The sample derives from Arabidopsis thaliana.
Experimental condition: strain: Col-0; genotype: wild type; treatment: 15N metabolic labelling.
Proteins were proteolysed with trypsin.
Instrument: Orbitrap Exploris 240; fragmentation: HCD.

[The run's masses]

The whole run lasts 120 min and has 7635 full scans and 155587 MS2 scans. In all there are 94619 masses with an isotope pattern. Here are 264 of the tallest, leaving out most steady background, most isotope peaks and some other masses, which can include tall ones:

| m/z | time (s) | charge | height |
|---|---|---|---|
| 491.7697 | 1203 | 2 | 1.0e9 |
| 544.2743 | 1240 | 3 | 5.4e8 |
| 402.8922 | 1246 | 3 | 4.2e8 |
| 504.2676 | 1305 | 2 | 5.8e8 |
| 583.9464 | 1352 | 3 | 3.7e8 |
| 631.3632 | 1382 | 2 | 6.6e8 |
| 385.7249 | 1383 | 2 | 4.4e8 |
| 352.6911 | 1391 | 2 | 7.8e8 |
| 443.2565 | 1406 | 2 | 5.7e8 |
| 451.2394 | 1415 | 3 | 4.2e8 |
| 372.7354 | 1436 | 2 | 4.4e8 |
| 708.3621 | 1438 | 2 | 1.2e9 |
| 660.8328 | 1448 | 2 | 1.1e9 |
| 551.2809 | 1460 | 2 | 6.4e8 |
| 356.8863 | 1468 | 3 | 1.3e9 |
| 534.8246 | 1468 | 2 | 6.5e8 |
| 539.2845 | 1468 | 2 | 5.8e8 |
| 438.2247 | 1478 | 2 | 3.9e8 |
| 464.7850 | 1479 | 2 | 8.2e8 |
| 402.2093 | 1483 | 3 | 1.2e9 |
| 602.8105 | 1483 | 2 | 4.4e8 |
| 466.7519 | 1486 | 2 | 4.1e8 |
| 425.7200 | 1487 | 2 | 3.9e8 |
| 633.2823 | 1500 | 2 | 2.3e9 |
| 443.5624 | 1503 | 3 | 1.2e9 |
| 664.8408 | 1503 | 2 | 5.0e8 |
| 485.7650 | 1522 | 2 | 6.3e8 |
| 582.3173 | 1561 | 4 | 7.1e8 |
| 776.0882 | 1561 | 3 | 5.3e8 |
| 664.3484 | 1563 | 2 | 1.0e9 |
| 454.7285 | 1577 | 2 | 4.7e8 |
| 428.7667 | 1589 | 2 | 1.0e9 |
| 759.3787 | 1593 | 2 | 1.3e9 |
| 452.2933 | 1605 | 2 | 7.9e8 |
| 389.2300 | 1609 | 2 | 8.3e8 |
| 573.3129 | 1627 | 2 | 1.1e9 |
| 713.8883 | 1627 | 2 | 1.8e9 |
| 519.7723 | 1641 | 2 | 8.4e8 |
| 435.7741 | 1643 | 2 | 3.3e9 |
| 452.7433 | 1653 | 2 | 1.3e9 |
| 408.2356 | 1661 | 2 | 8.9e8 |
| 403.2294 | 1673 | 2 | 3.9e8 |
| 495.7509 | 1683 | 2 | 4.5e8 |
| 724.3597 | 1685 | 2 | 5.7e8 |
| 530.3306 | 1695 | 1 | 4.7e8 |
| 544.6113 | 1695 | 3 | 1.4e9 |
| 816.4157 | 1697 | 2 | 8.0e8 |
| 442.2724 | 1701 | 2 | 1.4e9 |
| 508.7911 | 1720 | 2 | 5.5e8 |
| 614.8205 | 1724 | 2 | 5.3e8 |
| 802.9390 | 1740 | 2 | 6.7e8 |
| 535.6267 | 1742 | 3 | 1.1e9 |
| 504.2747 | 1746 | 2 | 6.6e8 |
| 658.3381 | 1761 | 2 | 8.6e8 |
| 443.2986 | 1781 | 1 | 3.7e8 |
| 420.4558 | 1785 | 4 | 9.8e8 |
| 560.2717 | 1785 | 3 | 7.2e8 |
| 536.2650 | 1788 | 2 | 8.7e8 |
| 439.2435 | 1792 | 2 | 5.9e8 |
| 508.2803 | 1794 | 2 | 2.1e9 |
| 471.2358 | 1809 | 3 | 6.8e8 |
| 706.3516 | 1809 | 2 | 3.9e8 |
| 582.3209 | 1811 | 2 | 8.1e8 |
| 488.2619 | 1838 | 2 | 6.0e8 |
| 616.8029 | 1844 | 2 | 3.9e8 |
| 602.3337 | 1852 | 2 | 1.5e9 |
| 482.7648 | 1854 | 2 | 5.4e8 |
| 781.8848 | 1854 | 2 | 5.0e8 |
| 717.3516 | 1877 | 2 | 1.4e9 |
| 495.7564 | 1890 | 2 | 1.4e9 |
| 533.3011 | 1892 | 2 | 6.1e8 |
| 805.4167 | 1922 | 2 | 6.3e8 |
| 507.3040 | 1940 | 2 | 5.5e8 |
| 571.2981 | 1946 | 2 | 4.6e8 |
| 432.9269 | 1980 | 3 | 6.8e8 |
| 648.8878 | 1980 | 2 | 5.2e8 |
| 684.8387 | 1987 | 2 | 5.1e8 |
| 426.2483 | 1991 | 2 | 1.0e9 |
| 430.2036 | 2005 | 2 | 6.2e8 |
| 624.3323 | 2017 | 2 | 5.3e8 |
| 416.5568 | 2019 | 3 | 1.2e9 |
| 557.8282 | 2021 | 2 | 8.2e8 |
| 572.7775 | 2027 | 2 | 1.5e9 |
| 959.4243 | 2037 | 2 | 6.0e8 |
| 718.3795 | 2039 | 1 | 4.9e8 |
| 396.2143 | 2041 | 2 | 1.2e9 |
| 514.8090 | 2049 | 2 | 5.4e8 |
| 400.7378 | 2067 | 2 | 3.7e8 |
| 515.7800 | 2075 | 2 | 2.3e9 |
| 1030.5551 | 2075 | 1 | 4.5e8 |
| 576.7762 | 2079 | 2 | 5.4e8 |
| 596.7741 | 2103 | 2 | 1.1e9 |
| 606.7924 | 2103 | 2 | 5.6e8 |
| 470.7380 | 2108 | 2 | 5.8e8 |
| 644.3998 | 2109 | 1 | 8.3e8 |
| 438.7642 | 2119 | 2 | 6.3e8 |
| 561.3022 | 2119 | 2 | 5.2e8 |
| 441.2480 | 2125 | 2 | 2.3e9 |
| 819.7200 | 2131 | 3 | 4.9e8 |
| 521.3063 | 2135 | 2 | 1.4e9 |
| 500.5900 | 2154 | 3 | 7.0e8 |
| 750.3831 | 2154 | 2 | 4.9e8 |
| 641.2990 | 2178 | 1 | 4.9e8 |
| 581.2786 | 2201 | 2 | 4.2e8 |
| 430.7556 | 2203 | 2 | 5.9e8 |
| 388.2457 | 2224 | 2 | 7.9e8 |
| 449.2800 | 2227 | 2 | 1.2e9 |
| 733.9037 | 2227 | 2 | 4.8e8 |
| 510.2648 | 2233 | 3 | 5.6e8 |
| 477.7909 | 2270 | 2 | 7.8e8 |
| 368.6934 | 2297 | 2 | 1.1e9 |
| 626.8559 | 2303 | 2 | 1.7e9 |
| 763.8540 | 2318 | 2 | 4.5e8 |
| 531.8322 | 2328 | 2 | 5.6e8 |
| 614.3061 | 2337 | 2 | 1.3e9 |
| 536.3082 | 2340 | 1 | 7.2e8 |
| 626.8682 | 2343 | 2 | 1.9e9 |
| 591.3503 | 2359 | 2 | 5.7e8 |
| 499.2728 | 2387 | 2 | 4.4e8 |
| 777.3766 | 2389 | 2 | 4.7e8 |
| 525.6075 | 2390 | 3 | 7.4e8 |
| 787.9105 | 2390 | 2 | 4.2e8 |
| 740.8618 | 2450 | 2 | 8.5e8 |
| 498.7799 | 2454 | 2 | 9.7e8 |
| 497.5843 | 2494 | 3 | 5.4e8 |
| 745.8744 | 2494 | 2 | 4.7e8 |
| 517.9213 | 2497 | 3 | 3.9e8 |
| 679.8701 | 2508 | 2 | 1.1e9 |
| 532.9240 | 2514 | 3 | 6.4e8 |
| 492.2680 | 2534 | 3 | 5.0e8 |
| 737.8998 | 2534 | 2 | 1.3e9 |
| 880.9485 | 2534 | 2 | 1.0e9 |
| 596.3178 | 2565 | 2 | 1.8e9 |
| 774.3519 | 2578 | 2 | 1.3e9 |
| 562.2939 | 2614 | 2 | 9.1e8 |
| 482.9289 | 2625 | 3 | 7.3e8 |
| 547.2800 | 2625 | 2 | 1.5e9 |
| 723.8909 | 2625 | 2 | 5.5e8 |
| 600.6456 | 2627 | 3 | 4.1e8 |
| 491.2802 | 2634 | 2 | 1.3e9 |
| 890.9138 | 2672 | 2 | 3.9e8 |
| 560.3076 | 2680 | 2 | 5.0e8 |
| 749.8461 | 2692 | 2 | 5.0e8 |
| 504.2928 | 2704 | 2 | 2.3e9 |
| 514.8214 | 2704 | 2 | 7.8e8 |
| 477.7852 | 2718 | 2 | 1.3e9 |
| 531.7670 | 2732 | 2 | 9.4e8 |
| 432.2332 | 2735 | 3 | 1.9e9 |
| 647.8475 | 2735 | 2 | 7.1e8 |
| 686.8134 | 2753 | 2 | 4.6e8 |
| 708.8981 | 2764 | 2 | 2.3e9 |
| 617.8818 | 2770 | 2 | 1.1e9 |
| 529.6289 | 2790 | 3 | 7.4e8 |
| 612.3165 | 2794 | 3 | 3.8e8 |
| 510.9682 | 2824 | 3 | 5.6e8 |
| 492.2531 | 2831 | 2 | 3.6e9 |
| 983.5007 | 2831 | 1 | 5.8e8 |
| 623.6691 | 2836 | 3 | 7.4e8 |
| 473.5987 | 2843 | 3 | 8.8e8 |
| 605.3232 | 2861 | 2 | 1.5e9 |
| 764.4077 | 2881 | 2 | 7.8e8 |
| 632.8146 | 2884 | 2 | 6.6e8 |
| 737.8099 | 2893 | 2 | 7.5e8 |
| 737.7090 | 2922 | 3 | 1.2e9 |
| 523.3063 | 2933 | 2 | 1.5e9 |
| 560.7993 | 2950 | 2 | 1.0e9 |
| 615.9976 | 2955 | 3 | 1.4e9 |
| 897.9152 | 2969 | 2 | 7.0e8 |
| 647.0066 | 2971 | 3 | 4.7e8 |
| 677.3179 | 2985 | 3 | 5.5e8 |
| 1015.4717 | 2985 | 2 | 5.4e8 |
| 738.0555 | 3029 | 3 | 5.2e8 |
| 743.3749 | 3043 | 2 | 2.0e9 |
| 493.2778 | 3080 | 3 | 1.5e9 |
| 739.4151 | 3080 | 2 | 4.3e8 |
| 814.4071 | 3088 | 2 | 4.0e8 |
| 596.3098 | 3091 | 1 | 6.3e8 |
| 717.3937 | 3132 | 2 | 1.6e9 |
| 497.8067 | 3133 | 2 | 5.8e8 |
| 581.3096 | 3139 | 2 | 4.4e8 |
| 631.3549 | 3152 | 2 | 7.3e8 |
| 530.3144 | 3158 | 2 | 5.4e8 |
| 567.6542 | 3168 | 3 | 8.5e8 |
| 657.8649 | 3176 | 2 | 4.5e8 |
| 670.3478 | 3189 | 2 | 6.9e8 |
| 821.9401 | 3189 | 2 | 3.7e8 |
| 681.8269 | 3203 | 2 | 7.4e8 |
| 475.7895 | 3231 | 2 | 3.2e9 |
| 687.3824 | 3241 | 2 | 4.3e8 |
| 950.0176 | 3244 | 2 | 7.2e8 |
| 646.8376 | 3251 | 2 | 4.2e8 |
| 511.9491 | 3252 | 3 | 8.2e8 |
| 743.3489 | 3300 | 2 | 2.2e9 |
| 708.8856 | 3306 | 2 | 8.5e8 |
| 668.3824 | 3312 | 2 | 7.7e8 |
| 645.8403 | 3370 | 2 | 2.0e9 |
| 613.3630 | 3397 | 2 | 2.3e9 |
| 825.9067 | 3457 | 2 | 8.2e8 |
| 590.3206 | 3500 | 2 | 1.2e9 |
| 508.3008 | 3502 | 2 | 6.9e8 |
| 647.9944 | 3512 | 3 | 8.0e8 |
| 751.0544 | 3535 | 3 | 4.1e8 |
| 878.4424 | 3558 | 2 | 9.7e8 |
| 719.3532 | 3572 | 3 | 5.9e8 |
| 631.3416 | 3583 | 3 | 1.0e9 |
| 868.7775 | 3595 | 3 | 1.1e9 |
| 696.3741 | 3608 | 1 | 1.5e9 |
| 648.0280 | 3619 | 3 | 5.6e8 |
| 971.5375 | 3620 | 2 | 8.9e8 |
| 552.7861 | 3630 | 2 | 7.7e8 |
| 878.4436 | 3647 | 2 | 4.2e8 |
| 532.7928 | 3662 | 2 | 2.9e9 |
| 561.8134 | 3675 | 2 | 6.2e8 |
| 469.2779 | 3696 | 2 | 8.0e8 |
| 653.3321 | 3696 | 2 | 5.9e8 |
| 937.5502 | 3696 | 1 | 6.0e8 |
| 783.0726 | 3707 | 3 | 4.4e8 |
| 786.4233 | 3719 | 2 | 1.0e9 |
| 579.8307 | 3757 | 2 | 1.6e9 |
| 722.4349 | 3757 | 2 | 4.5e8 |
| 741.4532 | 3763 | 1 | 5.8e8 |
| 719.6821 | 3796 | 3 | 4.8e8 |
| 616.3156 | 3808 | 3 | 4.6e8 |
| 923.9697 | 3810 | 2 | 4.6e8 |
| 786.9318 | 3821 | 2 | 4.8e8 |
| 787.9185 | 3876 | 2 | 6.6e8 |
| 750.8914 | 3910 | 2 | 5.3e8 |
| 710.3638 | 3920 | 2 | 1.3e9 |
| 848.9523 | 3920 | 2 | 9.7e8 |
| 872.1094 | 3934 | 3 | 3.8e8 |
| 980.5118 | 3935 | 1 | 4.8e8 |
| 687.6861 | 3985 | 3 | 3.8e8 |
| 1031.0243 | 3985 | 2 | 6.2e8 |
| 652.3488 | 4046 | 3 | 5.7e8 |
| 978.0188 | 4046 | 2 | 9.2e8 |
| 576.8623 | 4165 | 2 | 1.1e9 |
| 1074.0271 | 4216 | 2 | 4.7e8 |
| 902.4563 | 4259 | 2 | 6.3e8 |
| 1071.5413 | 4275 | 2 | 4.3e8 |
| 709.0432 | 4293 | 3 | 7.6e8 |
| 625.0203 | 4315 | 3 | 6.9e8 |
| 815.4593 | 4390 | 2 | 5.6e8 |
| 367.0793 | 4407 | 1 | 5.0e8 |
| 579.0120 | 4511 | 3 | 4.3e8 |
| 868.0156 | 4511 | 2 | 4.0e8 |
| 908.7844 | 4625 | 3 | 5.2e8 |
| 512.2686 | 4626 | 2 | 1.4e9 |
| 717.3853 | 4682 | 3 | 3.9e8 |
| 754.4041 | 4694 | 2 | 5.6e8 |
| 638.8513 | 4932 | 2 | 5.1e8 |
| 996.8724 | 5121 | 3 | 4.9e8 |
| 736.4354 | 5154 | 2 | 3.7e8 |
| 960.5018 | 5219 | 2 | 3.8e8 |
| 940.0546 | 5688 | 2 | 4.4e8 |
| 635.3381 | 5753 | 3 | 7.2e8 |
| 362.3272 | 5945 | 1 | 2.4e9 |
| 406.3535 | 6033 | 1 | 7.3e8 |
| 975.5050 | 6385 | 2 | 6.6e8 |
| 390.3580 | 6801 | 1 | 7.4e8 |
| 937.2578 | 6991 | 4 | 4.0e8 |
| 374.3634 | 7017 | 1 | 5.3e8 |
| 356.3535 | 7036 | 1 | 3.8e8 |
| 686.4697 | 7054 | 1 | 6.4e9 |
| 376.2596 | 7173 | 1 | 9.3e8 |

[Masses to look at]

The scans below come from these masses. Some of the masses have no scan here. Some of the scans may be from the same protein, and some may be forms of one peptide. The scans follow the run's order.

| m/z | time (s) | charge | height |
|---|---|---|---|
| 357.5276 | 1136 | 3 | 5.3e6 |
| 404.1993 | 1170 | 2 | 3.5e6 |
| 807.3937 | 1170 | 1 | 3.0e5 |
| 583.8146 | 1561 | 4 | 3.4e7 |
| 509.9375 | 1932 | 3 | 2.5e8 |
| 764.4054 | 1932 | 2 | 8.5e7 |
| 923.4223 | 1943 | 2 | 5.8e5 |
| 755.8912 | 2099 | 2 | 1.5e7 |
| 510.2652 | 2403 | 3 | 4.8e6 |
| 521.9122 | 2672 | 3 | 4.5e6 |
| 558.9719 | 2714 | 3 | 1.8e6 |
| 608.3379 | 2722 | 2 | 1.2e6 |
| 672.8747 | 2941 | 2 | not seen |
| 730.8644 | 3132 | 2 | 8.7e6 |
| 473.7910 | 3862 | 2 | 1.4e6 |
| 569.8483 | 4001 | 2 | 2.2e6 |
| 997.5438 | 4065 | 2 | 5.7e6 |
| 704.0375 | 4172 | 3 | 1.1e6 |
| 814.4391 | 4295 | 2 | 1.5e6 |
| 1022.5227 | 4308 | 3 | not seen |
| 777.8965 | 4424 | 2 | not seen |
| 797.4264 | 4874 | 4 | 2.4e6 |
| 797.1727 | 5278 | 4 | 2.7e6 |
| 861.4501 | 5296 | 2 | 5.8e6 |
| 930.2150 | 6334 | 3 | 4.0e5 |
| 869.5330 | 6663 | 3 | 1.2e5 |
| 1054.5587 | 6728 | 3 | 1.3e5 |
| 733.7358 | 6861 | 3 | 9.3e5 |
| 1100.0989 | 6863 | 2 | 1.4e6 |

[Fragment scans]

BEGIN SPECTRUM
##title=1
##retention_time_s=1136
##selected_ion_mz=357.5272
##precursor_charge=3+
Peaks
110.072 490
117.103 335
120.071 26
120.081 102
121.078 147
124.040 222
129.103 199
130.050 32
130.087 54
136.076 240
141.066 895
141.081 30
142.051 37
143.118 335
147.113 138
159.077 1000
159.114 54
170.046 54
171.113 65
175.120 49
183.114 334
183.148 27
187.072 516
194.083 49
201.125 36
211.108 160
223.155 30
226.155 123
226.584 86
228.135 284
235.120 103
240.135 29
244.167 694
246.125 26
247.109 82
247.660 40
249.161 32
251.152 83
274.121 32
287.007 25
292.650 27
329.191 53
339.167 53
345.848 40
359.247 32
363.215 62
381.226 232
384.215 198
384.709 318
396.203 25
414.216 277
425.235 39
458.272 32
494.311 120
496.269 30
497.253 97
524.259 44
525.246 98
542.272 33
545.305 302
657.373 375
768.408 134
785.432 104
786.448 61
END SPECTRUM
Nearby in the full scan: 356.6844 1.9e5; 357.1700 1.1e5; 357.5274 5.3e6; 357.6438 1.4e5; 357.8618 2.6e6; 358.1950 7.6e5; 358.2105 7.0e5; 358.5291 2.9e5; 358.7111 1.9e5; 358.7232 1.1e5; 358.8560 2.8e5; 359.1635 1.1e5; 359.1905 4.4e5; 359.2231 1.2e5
Best candidate: GEVQYLHPK
ID confidence: 99%
Fragment annotation:
m/z 147.113: y1
m/z 244.167: y2
m/z 381.226: y3
m/z 494.311: y4
m/z 247.660: y4^2+
m/z 657.373: y5
m/z 329.191: y5^2+
m/z 785.432: y6
m/z 187.072: b2
m/z 129.103: y1-H2O
m/z 130.087: y1-NH3
m/z 226.155: y2-H2O
m/z 363.215: y3-H2O
m/z 768.408: y6-NH3
m/z 384.709: y6-NH3^2+
m/z 159.077: a2
m/z 223.155: LH-CO internal
m/z 228.135: VQ internal
m/z 235.120: HP internal
m/z 251.152: LH internal
m/z 414.216: YLH internal
m/z 542.272: QYLH internal
m/z 110.072: Imm-H
m/z 136.076: Imm-Y

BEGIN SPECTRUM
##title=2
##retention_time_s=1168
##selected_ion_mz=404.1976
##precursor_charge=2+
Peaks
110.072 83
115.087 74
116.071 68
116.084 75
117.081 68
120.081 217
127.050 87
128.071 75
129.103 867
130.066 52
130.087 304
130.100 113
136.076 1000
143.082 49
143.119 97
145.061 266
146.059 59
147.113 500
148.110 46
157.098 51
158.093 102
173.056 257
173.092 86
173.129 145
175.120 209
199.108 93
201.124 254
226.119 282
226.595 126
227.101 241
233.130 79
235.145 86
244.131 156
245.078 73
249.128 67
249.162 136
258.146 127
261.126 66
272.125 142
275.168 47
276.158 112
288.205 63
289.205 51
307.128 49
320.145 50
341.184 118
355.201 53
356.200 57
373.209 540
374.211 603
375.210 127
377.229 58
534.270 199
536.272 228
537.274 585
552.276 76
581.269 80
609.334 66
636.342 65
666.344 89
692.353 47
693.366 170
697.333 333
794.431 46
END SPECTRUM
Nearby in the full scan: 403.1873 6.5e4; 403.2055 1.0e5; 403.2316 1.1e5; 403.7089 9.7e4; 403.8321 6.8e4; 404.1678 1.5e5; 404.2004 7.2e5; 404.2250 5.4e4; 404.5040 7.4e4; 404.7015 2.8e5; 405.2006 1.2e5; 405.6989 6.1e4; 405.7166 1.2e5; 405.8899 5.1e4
Best candidate: DGVYPEK
ID confidence: 99%
Fragment annotation:
m/z 147.113: y1
m/z 276.158: y2
m/z 373.209: y3
m/z 536.272: y4
m/z 173.056: b2
m/z 272.125: b3
m/z 129.103: y1-H2O
m/z 130.087: y1-NH3
m/z 258.146: y2-H2O
m/z 355.201: y3-H2O
m/z 145.061: a2
m/z 244.131: a3
m/z 136.076: Imm-Y

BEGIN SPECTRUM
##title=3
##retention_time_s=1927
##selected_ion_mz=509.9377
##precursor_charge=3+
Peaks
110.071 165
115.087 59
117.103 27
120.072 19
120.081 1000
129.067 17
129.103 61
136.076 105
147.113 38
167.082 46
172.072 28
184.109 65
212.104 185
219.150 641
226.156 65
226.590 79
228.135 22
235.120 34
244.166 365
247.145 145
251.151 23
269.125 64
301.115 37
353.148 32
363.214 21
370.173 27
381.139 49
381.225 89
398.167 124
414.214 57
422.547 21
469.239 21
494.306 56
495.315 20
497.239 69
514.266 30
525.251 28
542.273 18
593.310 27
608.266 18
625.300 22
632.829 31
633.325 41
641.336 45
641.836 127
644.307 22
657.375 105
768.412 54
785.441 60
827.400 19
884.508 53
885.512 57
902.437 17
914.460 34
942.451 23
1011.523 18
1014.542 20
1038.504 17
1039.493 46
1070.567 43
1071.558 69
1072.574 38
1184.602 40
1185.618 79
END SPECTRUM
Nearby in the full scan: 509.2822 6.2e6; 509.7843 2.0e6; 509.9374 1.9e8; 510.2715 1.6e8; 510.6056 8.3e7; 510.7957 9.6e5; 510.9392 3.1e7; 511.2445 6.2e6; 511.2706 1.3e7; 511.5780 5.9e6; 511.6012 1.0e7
Against scan 1, the neutral mass is about 457.23 Da heavier. Shared peaks include that scan's y1, y2, y3, y4, y5 and y6. Shifted by that mass: scan 1's b2 to 644.307 (b6 here).
Best candidate: VFPNGEVQYLHPK
ID confidence: 99%
Fragment annotation:
m/z 147.113: y1
m/z 244.166: y2
m/z 381.225: y3
m/z 494.306: y4
m/z 657.375: y5
m/z 785.441: y6
m/z 884.508: y7
m/z 1070.567: y9
m/z 1184.602: y10
m/z 641.336: y11^2+
m/z 247.145: b2
m/z 644.307: b6
m/z 129.103: y1-H2O
m/z 226.156: y2-H2O
m/z 363.214: y3-H2O
m/z 768.412: y6-NH3
m/z 632.829: y11-NH3^2+
m/z 219.150: a2
m/z 172.072: NG internal
m/z 184.109: PN-CO internal
m/z 212.104: PN internal
m/z 228.135: VQ internal
m/z 235.120: HP internal
m/z 251.151: LH internal
m/z 269.125: PNG internal
m/z 301.115: NGE internal
m/z 398.167: PNGE internal
m/z 414.214: YLH internal
m/z 497.239: PNGEV internal
m/z 542.273: QYLH internal
m/z 625.300: PNGEVQ internal
m/z 110.071: Imm-H
m/z 120.081: Imm-F
m/z 136.076: Imm-Y
m/z 633.325: y11-NH3^2+ M+1
m/z 885.512: y7 M+1

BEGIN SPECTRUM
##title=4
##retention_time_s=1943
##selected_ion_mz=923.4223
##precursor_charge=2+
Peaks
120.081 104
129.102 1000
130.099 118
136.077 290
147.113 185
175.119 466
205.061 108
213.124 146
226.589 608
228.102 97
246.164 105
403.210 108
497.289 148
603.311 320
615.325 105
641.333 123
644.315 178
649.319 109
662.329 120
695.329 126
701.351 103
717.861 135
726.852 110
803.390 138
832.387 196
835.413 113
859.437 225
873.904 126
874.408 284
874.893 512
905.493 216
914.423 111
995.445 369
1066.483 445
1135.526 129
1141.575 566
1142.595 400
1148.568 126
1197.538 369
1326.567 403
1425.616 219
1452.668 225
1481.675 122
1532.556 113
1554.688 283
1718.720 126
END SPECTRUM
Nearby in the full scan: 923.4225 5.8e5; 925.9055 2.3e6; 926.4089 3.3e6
Best candidate: KYEVEMAYNDGELER
ID confidence: 99%
Fragment annotation:
m/z 175.119: y1
m/z 603.311: y5
m/z 832.387: y7
m/z 995.445: y8
m/z 1066.483: y9
m/z 1197.538: y10
m/z 1326.567: y11
m/z 1425.616: y12
m/z 1554.688: y13
m/z 649.319: b5
m/z 914.423: precursor-H2O^2+
m/z 136.077: Imm-Y

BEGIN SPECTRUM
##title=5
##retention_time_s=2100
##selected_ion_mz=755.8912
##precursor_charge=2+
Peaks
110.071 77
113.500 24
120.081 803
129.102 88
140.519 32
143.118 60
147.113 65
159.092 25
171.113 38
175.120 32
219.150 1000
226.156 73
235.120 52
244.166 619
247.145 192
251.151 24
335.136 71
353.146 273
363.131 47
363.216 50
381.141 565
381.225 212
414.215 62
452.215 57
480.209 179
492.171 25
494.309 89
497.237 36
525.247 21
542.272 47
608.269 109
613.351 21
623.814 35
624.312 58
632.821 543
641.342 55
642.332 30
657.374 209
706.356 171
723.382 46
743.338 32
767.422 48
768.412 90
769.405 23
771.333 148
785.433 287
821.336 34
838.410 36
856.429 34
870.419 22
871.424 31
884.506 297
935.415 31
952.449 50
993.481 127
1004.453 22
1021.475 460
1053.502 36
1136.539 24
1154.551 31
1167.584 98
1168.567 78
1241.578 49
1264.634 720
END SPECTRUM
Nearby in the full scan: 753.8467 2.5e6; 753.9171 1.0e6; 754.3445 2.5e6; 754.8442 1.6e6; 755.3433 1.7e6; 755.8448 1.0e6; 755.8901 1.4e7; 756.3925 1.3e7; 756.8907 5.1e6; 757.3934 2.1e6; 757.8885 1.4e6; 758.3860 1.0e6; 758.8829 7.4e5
Compared with scan 3, this peptide measures about 17.02 Da lighter. Shared peaks include scan 3's b2, y1, y2, y3, y4, y5, y6 and y7. Shifted by that mass, divided by the ion's charge: that scan's y10 to 1167.584, y11^2+ to 632.821.
Best candidate: VFPN[-17.0265]GEVQYLHPK
ID confidence: 70%
Other candidates: anything else (prob. 30%)
Fragment annotation:
m/z 147.113: y1
m/z 244.166: y2
m/z 381.225: y3
m/z 494.309: y4
m/z 657.374: y5
m/z 785.433: y6
m/z 884.506: y7
m/z 1167.584: y10
m/z 1264.634: y11
m/z 632.821: y11^2+
m/z 706.356: y12^2+
m/z 247.145: b2
m/z 129.102: y1-H2O
m/z 226.156: y2-H2O
m/z 363.216: y3-H2O
m/z 768.412: y6-NH3
m/z 623.814: y11-H2O^2+
m/z 624.312: y11-NH3^2+
m/z 219.150: a2
m/z 235.120: HP internal
m/z 251.151: LH internal
m/z 381.141: PN[-17.0265]GE internal
m/z 414.215: YLH internal
m/z 480.209: PN[-17.0265]GEV internal
m/z 542.272: QYLH internal
m/z 608.269: PN[-17.0265]GEVQ internal
m/z 110.071: Imm-H
m/z 120.081: Imm-F

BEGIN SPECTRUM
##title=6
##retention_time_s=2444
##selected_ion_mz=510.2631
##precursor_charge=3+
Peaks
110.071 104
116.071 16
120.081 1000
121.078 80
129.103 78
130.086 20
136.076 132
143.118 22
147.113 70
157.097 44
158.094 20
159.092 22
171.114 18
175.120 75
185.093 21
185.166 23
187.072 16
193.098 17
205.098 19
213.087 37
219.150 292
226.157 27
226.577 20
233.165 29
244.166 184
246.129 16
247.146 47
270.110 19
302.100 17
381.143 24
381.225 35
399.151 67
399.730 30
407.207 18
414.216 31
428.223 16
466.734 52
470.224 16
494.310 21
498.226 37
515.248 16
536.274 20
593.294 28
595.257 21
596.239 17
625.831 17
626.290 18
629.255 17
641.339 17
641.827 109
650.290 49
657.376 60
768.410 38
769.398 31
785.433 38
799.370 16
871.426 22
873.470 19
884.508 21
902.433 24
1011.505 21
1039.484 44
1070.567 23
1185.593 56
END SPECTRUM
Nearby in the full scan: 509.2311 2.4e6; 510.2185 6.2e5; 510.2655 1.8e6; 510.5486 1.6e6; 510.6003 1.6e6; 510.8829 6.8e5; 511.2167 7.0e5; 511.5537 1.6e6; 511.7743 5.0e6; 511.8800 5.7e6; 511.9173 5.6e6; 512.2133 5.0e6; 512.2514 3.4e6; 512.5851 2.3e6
Relative to scan 3, this peptide measures about 0.98 Da heavier. Recurring here: that scan's y1, y2, y3, y4, y5, y6, y7 and y9. Shifted by that mass, divided by the ion's charge: scan 3's y10 to 1185.593, y11^2+ to 641.827.
Best candidate: VFPN[+0.9840]GEVQYLHPK
ID confidence: 98%
Fragment annotation:
m/z 147.113: y1
m/z 244.166: y2
m/z 381.225: y3
m/z 494.310: y4
m/z 657.376: y5
m/z 785.433: y6
m/z 884.508: y7
m/z 1070.567: y9
m/z 1185.593: y10
m/z 593.294: y10^2+
m/z 641.827: y11^2+
m/z 428.223: y11^3+
m/z 247.146: b2
m/z 129.103: y1-H2O
m/z 130.086: y1-NH3
m/z 226.157: y2-H2O
m/z 768.410: y6-NH3
m/z 219.150: a2
m/z 185.093: PN[+0.9840]-CO internal
m/z 187.072: GE internal
m/z 213.087: PN[+0.9840] internal
m/z 270.110: PN[+0.9840]G internal
m/z 302.100: N[+0.9840]GE internal
m/z 399.151: PN[+0.9840]GE internal
m/z 414.216: YLH internal
m/z 110.071: Imm-H
m/z 120.081: Imm-F
m/z 136.076: Imm-Y

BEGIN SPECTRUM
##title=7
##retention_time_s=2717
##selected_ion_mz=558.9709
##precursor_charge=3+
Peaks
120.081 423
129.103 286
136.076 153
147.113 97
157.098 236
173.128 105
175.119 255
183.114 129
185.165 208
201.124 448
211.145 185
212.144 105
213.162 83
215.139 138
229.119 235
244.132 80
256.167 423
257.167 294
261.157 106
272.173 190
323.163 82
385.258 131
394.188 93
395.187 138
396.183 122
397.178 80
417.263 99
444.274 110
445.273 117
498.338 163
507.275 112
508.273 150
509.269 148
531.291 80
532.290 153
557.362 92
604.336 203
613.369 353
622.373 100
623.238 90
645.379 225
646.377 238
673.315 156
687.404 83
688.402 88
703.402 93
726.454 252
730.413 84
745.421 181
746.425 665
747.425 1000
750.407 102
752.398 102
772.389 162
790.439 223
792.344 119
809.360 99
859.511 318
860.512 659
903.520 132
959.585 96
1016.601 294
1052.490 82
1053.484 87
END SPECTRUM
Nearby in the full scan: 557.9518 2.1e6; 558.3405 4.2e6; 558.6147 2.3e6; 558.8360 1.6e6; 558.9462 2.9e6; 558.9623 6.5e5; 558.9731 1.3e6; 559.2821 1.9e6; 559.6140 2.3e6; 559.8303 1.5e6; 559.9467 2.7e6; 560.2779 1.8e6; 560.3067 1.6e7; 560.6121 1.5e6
Best candidate: DSKNDIVLSVTELNK
ID confidence: 90%
Fragment annotation:
m/z 147.113: y1
m/z 261.157: y2
m/z 604.336: y5
m/z 703.402: y6
m/z 790.439: y7
m/z 903.520: y8
m/z 673.315: b6
m/z 772.389: b7
m/z 129.103: y1-H2O
m/z 244.132: y2-NH3

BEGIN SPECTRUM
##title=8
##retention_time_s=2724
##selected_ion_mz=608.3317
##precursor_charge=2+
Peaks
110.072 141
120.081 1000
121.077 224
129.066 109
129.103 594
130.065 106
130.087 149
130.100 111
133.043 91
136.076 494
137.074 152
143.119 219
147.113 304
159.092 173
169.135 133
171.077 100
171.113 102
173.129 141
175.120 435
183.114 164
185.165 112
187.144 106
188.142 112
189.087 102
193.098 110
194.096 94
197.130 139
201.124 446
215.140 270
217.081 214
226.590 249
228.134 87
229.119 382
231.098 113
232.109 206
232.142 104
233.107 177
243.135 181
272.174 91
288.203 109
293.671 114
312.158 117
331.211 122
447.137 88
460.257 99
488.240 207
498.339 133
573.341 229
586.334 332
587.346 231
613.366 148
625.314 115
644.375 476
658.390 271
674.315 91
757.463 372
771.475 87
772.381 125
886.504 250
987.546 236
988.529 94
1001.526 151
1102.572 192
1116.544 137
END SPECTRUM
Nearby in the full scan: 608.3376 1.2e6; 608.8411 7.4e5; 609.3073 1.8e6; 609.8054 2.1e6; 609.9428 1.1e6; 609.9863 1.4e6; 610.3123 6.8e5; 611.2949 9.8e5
Best candidate: IDTELALEVGR
ID confidence: 99%
Fragment annotation:
m/z 175.120: y1
m/z 232.142: y2
m/z 331.211: y3
m/z 460.257: y4
m/z 573.341: y5
m/z 644.375: y6
m/z 757.463: y7
m/z 886.504: y8
m/z 987.546: y9
m/z 1102.572: y10
m/z 229.119: b2
m/z 312.158: b3-H2O
m/z 201.124: a2
Probable second peptide in the scan: TDDDLAAEVLR, charge 2, m/z 609.30; its peaks: b2 217.081, y2 288.203, b4 447.137, y6 658.390, y7 771.475, y9 1001.526

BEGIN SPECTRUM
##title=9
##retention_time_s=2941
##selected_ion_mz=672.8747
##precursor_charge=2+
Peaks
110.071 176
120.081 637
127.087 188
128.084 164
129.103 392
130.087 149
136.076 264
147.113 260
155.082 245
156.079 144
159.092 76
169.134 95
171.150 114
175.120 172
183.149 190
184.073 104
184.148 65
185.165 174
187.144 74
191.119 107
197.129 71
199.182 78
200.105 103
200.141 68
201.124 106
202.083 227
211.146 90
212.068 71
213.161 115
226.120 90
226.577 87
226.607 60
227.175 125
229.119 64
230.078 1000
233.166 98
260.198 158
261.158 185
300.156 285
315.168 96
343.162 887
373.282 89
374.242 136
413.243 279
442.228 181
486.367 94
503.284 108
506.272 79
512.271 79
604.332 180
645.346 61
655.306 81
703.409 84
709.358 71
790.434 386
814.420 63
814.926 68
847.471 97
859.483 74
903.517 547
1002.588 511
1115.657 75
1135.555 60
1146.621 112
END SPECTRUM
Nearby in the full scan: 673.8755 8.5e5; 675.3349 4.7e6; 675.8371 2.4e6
Against scan 7, the neutral mass is about 330.16 Da lighter. Shared peaks include that scan's y1, y2, y5, y7 and y8. Moved by the same mass: that scan's b6 to 343.162 (b3 here), b7 to 442.228 (b4 here).
Best candidate: NDIVLSVTELNK
ID confidence: 99%
Fragment annotation:
m/z 147.113: y1
m/z 261.158: y2
m/z 374.242: y3
m/z 503.284: y4
m/z 604.332: y5
m/z 790.434: y7
m/z 903.517: y8
m/z 1002.588: y9
m/z 230.078: b2
m/z 343.162: b3
m/z 442.228: b4
m/z 129.103: y1-H2O
m/z 130.087: y1-NH3
m/z 212.068: b2-H2O
m/z 202.083: a2
m/z 315.168: a3
m/z 185.165: IV-CO internal
m/z 201.124: LS internal
m/z 213.161: IV internal
m/z 229.119: DI internal

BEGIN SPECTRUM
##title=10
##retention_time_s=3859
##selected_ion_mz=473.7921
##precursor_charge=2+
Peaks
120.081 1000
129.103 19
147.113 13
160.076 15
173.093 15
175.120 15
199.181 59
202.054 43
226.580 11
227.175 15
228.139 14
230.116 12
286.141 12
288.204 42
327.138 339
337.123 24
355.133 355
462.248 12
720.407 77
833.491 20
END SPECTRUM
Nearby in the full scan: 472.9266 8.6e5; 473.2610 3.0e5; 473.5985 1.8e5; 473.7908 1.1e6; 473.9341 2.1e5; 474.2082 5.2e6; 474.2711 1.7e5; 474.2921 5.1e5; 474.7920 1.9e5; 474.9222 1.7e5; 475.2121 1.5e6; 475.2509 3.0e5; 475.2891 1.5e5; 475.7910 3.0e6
Best candidate: ILGIFDLR
ID confidence: 80%
Other candidates: LLDKAMKK (prob. 5%); anything else (prob. 15%)
Fragment annotation under the best match:
m/z 175.120: y1
m/z 288.204: y2
m/z 720.407: y6
m/z 833.491: y7
m/z 227.175: b2
m/z 199.181: a2
m/z 120.081: Imm-F

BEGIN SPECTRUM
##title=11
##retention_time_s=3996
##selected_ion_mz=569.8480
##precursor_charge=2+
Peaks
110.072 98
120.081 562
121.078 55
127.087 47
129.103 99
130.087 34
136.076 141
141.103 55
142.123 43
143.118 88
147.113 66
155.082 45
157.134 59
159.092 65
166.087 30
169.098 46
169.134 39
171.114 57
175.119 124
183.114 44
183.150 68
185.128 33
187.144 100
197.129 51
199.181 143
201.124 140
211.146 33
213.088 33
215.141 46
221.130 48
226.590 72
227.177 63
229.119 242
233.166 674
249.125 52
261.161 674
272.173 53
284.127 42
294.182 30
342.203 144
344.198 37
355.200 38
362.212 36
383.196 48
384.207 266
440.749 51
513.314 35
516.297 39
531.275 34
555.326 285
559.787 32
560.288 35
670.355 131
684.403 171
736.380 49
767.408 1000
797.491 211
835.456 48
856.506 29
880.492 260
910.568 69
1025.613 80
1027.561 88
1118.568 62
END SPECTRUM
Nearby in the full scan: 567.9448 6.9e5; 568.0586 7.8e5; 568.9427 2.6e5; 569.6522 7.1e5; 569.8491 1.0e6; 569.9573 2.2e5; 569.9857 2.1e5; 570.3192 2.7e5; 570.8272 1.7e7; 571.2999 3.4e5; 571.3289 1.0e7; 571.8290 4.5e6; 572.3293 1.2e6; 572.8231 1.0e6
Best candidate: LDILDPALLR
ID confidence: 99%
Fragment annotation:
m/z 175.119: y1
m/z 684.403: y6
m/z 797.491: y7
m/z 910.568: y8
m/z 229.119: b2
m/z 342.203: b3
m/z 201.124: a2

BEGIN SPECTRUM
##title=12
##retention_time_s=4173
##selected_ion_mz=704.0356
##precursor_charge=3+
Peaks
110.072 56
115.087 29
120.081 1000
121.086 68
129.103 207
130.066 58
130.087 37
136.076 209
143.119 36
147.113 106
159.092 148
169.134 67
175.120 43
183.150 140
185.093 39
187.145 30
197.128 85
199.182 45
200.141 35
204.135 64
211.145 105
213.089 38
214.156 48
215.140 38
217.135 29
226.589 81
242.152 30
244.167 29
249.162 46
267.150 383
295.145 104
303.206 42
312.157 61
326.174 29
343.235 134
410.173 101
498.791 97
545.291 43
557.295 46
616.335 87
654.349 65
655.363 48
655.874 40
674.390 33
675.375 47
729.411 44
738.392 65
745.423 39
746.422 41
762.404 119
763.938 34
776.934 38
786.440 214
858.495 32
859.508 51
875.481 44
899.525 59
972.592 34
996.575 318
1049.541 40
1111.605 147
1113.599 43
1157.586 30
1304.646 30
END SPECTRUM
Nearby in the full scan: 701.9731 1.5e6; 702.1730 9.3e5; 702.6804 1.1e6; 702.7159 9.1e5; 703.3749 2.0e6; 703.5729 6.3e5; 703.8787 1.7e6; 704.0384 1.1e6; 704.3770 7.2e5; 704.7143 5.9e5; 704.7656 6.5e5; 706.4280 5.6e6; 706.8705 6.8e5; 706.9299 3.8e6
Best candidate: YKEFGIPVDWLSDTGVVGK
ID confidence: 90%
Fragment annotation:
m/z 147.113: y1
m/z 204.135: y2
m/z 303.206: y3
m/z 675.375: y7
m/z 762.404: y8
m/z 875.481: y9
m/z 738.392: b6
m/z 1049.541: b9
m/z 129.103: y1-H2O
m/z 130.087: y1-NH3
m/z 312.157: PVD internal
m/z 120.081: Imm-F
m/z 136.076: Imm-Y
m/z 159.092: Imm-W
m/z 121.086: Imm-F M+1
Probable second peptide in the scan: FFDPLGLASDPVK, charge 2, m/z 703.37; its peaks: b2 295.145, y3 343.235, b3 410.173, y6 616.335, y8 786.440, y9 899.525, y10 996.575, y11 1111.605

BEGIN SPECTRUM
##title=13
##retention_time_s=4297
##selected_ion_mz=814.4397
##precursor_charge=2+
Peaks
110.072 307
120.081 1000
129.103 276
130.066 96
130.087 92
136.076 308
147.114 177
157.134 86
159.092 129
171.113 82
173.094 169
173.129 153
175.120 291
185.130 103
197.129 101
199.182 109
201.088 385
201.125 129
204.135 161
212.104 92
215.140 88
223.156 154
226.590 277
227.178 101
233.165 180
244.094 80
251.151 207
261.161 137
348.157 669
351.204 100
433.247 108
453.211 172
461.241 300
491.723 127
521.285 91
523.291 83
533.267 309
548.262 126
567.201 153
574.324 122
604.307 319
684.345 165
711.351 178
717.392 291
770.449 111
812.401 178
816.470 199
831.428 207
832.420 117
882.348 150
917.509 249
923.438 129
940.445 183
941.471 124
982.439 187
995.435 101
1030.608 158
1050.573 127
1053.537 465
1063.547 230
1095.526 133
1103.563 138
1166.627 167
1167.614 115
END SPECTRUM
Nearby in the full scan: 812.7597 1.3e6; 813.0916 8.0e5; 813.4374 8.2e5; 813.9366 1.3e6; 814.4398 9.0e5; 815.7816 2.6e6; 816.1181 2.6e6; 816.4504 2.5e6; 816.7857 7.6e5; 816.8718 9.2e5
Best candidate: AEFLILQTGMTAFGK at M+1
ID confidence: 99%
Fragment annotation:
m/z 147.114: y1
m/z 204.135: y2
m/z 351.204: y3
m/z 523.291: y5
m/z 711.351: y7
m/z 812.401: y8
m/z 1053.537: y10
m/z 1166.627: y11
m/z 201.088: b2
m/z 348.157: b3
m/z 461.241: b4
m/z 574.324: b5
m/z 129.103: y1-H2O
m/z 130.087: y1-NH3
m/z 923.438: y9-NH3
m/z 173.094: a2
m/z 433.247: a4
m/z 120.081: Imm-F

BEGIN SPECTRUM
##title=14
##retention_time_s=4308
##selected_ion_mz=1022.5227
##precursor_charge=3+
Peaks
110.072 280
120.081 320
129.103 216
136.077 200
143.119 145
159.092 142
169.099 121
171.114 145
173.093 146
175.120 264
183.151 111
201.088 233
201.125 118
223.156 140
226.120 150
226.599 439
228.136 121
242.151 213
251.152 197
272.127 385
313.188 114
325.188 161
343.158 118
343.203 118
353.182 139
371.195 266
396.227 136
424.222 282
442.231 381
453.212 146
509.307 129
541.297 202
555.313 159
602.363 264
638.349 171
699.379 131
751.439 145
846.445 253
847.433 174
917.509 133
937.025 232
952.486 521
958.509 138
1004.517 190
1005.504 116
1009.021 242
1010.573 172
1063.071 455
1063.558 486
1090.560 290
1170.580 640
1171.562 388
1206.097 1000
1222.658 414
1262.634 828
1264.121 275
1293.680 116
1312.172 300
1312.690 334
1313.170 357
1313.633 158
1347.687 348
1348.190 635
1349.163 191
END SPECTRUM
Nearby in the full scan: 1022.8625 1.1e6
Best candidate: EAAVAVLAC[+57.0215]YLPDQYRPISETDINSIR at M+1
ID confidence: 99%
Fragment annotation:
m/z 175.120: y1
m/z 602.363: y5
m/z 846.445: y14^2+
m/z 952.486: y16^2+
m/z 1009.021: y17^2+
m/z 1090.560: y18^2+
m/z 1170.580: y19^2+
m/z 1206.097: y20^2+
m/z 1262.634: y21^2+
m/z 1312.172: y22^2+
m/z 1347.687: y23^2+
m/z 201.088: b2
m/z 272.127: b3
m/z 371.195: b4
m/z 442.231: b5
m/z 541.297: b6
m/z 699.379: y6-H2O
m/z 353.182: b4-H2O
m/z 424.222: b5-H2O
m/z 173.093: a2
m/z 143.119: AV-CO internal
m/z 171.114: AV internal
m/z 201.125: IS internal
m/z 228.136: IN internal
m/z 242.151: AAV internal
m/z 313.188: AAVA internal
m/z 136.077: Imm-Y
m/z 1348.190: y23^2+ M+1

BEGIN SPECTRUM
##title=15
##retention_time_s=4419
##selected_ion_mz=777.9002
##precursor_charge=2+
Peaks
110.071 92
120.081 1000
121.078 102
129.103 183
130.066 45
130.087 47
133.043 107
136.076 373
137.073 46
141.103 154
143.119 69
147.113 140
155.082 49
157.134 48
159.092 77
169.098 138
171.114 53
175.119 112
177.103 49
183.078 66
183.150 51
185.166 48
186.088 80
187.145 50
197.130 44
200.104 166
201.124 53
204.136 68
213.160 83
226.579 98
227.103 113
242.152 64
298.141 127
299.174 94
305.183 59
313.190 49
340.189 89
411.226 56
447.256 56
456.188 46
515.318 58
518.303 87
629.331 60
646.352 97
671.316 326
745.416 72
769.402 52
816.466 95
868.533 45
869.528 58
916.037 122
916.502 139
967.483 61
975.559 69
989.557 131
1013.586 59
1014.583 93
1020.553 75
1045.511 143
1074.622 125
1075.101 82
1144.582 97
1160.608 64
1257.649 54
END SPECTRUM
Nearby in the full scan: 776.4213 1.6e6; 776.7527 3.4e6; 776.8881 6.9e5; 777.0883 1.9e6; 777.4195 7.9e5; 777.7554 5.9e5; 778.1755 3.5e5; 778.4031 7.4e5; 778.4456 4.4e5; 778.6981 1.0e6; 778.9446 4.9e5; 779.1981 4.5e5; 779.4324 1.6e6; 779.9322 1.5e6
Best candidate: APELVEFYQSLMK
ID confidence: 99%
Fragment annotation:
m/z 147.113: y1
m/z 769.402: y6
m/z 1045.511: y8
m/z 1144.582: y9
m/z 1257.649: y10
m/z 629.331: y10^2+
m/z 169.098: b2
m/z 298.141: b3
m/z 411.226: b4
m/z 129.103: y1-H2O
m/z 130.087: y1-NH3
m/z 141.103: a2
m/z 340.189: PEL internal
m/z 120.081: Imm-F
m/z 136.076: Imm-Y
Probable second peptide in the scan: AQLQLAEIKHARLAMVGFLGFAVQAAATGK, charge 4, m/z 778.44; its peaks: b2 200.104, y2 204.136, y3 305.183, b3 313.190, y5 447.256, y7 646.352, y9 816.466, y11 1020.553

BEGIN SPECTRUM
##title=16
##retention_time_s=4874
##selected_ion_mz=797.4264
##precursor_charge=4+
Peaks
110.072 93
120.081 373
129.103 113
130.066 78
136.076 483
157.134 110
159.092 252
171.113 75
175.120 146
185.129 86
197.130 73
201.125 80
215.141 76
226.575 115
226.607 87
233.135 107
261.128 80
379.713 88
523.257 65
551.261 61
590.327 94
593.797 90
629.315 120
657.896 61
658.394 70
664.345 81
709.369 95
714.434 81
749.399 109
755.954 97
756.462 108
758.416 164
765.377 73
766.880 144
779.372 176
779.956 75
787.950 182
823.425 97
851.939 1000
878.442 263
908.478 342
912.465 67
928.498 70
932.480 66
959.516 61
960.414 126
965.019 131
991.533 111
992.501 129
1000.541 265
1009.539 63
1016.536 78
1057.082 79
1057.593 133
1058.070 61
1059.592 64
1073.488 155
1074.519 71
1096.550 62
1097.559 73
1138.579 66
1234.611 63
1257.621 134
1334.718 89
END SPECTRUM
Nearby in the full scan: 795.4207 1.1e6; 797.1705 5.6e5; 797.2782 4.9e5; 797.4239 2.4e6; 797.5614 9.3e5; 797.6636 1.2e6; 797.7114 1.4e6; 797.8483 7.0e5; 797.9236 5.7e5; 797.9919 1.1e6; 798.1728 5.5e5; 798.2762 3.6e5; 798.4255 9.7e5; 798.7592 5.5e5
Best candidate: SIRETFKDFPPSSLPLIDALLSIEPEDR at M+1
ID confidence: 35%
Other candidates: anything else (prob. 65%)
Fragment annotation:
m/z 175.120: y1
m/z 1257.621: y11
m/z 629.315: y11^2+
m/z 201.125: b2
m/z 851.939: b15^2+
m/z 908.478: b16^2+
m/z 965.019: b17^2+
m/z 120.081: Imm-F

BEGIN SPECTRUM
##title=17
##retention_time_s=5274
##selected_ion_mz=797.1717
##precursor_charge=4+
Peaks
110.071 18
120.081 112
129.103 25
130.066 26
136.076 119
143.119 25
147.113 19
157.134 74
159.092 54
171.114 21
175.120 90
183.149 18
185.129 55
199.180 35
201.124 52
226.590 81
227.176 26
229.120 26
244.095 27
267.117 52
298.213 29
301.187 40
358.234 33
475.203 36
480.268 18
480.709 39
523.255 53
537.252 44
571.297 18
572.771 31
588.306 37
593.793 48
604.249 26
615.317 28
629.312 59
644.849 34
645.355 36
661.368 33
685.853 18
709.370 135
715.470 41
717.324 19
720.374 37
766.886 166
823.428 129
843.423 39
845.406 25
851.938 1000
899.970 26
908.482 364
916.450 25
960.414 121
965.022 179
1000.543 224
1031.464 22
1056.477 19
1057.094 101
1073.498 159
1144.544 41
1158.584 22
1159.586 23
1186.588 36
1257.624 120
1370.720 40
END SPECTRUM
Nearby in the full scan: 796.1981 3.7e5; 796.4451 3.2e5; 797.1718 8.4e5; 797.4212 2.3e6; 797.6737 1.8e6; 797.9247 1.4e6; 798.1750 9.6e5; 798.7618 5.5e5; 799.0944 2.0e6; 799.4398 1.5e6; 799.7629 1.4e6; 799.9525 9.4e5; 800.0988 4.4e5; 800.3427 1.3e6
Best candidate: not identified

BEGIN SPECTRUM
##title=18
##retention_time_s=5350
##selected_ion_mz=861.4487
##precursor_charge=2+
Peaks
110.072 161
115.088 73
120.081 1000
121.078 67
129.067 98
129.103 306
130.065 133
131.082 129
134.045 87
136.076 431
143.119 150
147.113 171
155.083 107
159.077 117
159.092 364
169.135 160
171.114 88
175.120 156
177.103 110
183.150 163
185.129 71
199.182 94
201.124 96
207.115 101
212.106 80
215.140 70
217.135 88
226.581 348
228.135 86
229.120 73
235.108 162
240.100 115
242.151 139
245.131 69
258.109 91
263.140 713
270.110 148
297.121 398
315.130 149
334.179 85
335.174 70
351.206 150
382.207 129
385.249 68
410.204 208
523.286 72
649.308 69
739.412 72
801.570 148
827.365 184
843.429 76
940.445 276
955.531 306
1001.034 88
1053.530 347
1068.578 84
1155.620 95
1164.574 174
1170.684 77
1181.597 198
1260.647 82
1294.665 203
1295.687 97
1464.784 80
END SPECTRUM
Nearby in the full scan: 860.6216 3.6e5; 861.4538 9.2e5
Best candidate: EQGLLQILTEMDGFK
ID confidence: 99%
Fragment annotation:
m/z 147.113: y1
m/z 351.206: y3
m/z 827.365: y7
m/z 940.445: y8
m/z 1053.530: y9
m/z 1181.597: y10
m/z 1294.665: y11
m/z 1464.784: y13
m/z 258.109: b2
m/z 315.130: b3
m/z 129.103: y1-H2O
m/z 334.179: y3-NH3
m/z 1164.574: y10-NH3
m/z 240.100: b2-H2O
m/z 297.121: b3-H2O
m/z 410.204: b4-H2O
m/z 523.286: b5-H2O
m/z 120.081: Imm-F

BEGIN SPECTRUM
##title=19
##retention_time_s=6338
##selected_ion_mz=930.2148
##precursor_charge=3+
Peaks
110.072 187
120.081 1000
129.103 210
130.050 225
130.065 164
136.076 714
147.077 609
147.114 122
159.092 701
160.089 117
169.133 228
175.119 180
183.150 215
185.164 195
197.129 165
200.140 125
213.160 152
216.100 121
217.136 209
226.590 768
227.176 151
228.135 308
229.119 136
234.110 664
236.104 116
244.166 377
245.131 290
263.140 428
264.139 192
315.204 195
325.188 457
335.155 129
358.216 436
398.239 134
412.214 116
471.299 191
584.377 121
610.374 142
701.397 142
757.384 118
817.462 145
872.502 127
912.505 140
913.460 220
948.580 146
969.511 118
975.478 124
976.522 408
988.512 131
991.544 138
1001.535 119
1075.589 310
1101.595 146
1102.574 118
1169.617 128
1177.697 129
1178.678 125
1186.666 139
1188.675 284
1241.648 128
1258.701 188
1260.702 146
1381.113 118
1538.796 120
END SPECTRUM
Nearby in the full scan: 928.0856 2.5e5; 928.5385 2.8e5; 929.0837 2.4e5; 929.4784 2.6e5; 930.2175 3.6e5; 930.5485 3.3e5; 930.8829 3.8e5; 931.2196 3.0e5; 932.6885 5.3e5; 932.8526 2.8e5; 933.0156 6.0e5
Best candidate: VIGGAIGGPLIAASPVQVIVGSFIWAAPK
ID confidence: 90%
Fragment annotation:
m/z 147.114: y1
m/z 244.166: y2
m/z 315.204: y3
m/z 976.522: y9
m/z 1075.589: y10
m/z 1188.675: y11
m/z 213.160: b2
m/z 398.239: b5
m/z 948.580: b11
m/z 1177.697: b14
m/z 129.103: y1-H2O
m/z 912.505: y18-NH3^2+
m/z 185.164: a2
m/z 228.135: IGG internal
m/z 325.188: PVQ internal
m/z 120.081: Imm-F
m/z 159.092: Imm-W

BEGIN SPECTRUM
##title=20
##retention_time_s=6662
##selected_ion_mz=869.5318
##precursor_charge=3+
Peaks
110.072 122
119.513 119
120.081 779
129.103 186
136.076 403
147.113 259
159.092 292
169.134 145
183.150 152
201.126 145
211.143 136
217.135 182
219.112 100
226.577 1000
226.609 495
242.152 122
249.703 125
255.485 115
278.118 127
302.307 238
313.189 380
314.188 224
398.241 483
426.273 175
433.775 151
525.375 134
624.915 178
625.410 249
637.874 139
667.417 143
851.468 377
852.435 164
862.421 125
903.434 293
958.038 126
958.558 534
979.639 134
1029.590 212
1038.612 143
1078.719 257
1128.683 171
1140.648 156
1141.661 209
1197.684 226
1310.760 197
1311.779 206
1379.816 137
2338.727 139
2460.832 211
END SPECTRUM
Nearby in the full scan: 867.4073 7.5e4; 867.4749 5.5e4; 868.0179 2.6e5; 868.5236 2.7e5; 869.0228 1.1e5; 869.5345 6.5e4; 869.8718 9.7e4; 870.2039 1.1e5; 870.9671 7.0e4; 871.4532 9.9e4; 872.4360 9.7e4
Best candidate: KLALVPFPLVIGMVVAGVLQETALK
ID confidence: 90%
Fragment annotation:
m/z 147.113: y1
m/z 958.558: y9
m/z 1029.590: y10
m/z 1128.683: y11
m/z 525.375: b5
m/z 433.775: b8^2+
m/z 979.639: b9
m/z 1078.719: b10
m/z 624.915: b12^2+
m/z 129.103: y1-H2O
m/z 398.241: GVLQ internal
m/z 667.417: PFPLVI internal
m/z 120.081: Imm-F

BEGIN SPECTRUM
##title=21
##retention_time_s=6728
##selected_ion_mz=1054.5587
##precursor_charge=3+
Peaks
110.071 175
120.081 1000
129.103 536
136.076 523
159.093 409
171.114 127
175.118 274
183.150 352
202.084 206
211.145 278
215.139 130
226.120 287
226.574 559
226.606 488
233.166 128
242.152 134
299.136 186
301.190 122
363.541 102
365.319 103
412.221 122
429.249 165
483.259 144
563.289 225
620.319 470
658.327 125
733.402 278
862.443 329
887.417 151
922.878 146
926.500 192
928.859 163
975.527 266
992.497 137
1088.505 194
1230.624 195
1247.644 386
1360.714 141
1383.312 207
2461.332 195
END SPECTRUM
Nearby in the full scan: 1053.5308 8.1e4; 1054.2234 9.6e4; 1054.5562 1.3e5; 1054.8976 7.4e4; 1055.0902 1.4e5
Best candidate: SNPIAFDEDVPLFALGLINSAIELGGPSFR at M+2
ID confidence: 90%
Fragment annotation:
m/z 175.118: y1
m/z 563.289: y5
m/z 620.319: y6
m/z 733.402: y7
m/z 862.443: y8
m/z 975.527: y9
m/z 1247.644: y12
m/z 1360.714: y13
m/z 202.084: b2
m/z 299.136: b3
m/z 412.221: b4
m/z 483.259: b5
m/z 1088.505: b10
m/z 1230.624: y12-NH3
m/z 171.114: LG internal
m/z 183.150: PI-CO internal
m/z 211.145: PI internal
m/z 242.152: ALG internal
m/z 429.249: PIAF internal
m/z 120.081: Imm-F

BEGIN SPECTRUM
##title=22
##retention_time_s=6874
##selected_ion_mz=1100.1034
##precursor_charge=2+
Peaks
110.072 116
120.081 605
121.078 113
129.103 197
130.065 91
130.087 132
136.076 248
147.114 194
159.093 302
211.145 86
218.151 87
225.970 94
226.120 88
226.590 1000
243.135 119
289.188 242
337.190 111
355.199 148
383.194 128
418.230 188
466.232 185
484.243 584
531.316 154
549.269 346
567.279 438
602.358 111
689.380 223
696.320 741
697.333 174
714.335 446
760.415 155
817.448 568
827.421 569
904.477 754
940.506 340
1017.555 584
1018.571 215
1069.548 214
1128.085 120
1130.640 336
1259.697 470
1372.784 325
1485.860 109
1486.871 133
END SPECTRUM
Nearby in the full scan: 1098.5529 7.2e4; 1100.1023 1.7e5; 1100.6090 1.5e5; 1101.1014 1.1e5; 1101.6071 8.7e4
Best candidate: [-17.0265]-QASITTELIEIISGASALEAAK
ID confidence: 99%
Fragment annotation:
m/z 147.114: y1
m/z 218.151: y2
m/z 289.188: y3
m/z 418.230: y4
m/z 531.316: y5
m/z 602.358: y6
m/z 689.380: y7
m/z 760.415: y8
m/z 817.448: y9
m/z 904.477: y10
m/z 1017.555: y11
m/z 1130.640: y12
m/z 1259.697: y13
m/z 1372.784: y14
m/z 1485.860: y15
m/z 383.194: b4
m/z 484.243: b5
m/z 714.335: b7
m/z 827.421: b8
m/z 940.506: b9
m/z 1069.548: b10
m/z 129.103: y1-H2O
m/z 130.087: y1-NH3
m/z 466.232: b5-H2O
m/z 567.279: b6-H2O
m/z 696.320: b7-H2O
m/z 355.199: a4
m/z 243.135: EL internal
m/z 1486.871: y15 M+1

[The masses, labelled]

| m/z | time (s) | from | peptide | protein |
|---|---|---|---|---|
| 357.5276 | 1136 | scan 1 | GEVQYLHPK | psaD1 (or a close relative) |
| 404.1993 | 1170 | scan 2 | DGVYPEK | psaD1 (or a close relative) |
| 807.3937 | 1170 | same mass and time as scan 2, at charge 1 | DGVYPEK | psaD1 (or a close relative) |
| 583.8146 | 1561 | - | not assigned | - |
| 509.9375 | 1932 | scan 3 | VFPNGEVQYLHPK | psaD1 (or a close relative) |
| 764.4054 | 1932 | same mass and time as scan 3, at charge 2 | VFPNGEVQYLHPK | psaD1 (or a close relative) |
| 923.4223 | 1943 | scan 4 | KYEVEMAYNDGELER | CHUP1 |
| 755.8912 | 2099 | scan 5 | VFPN[-17.0265]GEVQYLHPK (uncertain) | psaD1 (or a close relative), if the peptide is right |
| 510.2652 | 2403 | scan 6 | VFPN[+0.9840]GEVQYLHPK | psaD1 (or a close relative) |
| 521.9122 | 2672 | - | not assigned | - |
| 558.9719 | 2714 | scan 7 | DSKNDIVLSVTELNK | ATPC |
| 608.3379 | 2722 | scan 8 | IDTELALEVGR | QPT |
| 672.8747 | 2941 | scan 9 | NDIVLSVTELNK | ATPC |
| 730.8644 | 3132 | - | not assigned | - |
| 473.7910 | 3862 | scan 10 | ILGIFDLR (uncertain) | CRAL-TRIO domain-containing protein (Q9FML7), if the peptide is right |
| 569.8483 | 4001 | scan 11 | LDILDPALLR | FTSHI4 |
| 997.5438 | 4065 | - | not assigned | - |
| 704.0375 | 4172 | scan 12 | YKEFGIPVDWLSDTGVVGK | CHUP1 |
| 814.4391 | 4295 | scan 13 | AEFLILQTGMTAFGK at M+1 | FTSHI4 |
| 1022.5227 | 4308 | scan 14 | EAAVAVLAC[+57.0215]YLPDQYRPISETDINSIR at M+1 | FTSHI4 |
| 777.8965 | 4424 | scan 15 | APELVEFYQSLMK | CHUP1 |
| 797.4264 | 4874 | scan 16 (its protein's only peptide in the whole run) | SIRETFKDFPPSSLPLIDALLSIEPEDR at M+1 (only a guess) | At1g54610, if the peptide is right (rests on one peptide) |
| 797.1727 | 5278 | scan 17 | not assigned | - |
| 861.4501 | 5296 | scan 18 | EQGLLQILTEMDGFK | FTSHI4 |
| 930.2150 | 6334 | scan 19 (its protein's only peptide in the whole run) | VIGGAIGGPLIAASPVQVIVGSFIWAAPK | AHL9 (rests on one peptide) |
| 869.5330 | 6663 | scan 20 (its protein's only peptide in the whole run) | KLALVPFPLVIGMVVAGVLQETALK | hypothetical protein (A0A7G2DWJ7) (rests on one peptide) |
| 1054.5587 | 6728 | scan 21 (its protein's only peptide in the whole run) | SNPIAFDEDVPLFALGLINSAIELGGPSFR at M+2 | GNL1 (rests on one peptide) |
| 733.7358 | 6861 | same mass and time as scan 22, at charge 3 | [-17.0265]-QASITTELIEIISGASALEAAK | ATPC |
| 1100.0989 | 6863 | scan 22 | [-17.0265]-QASITTELIEIISGASALEAAK | ATPC |

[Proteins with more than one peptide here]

- Scans 1, 2, 3 and 6: 3 peptides of Photosystem I reaction center subunit II-1, chloroplastic (psaD1, Q9S7H1). These scans cover residues 155-174 of its 208 residues. Each could also come from a close relative. Scan 5 may belong here too.
- Scans 4, 12 and 15: 3 peptides of Protein CHUP1, chloroplastic (CHUP1, Q9LI74). These scans cover residues 119-133, 721-733 and 896-914 of its 1004 residues.
- Scans 7, 9 and 22: 3 peptides of ATP synthase subunit gamma, mitochondrial (ATPC, Q96250). These scans cover residues 158-172 and 304-325 of its 325 residues.
- Scans 11, 13, 14 and 18: 4 peptides of Probable inactive ATP-dependent zinc metalloprotease FTSHI 4, chloroplastic (FTSHI4, F4KF14). These scans cover residues 437-451, 466-475, 588-614 and 673-687 of its 855 residues.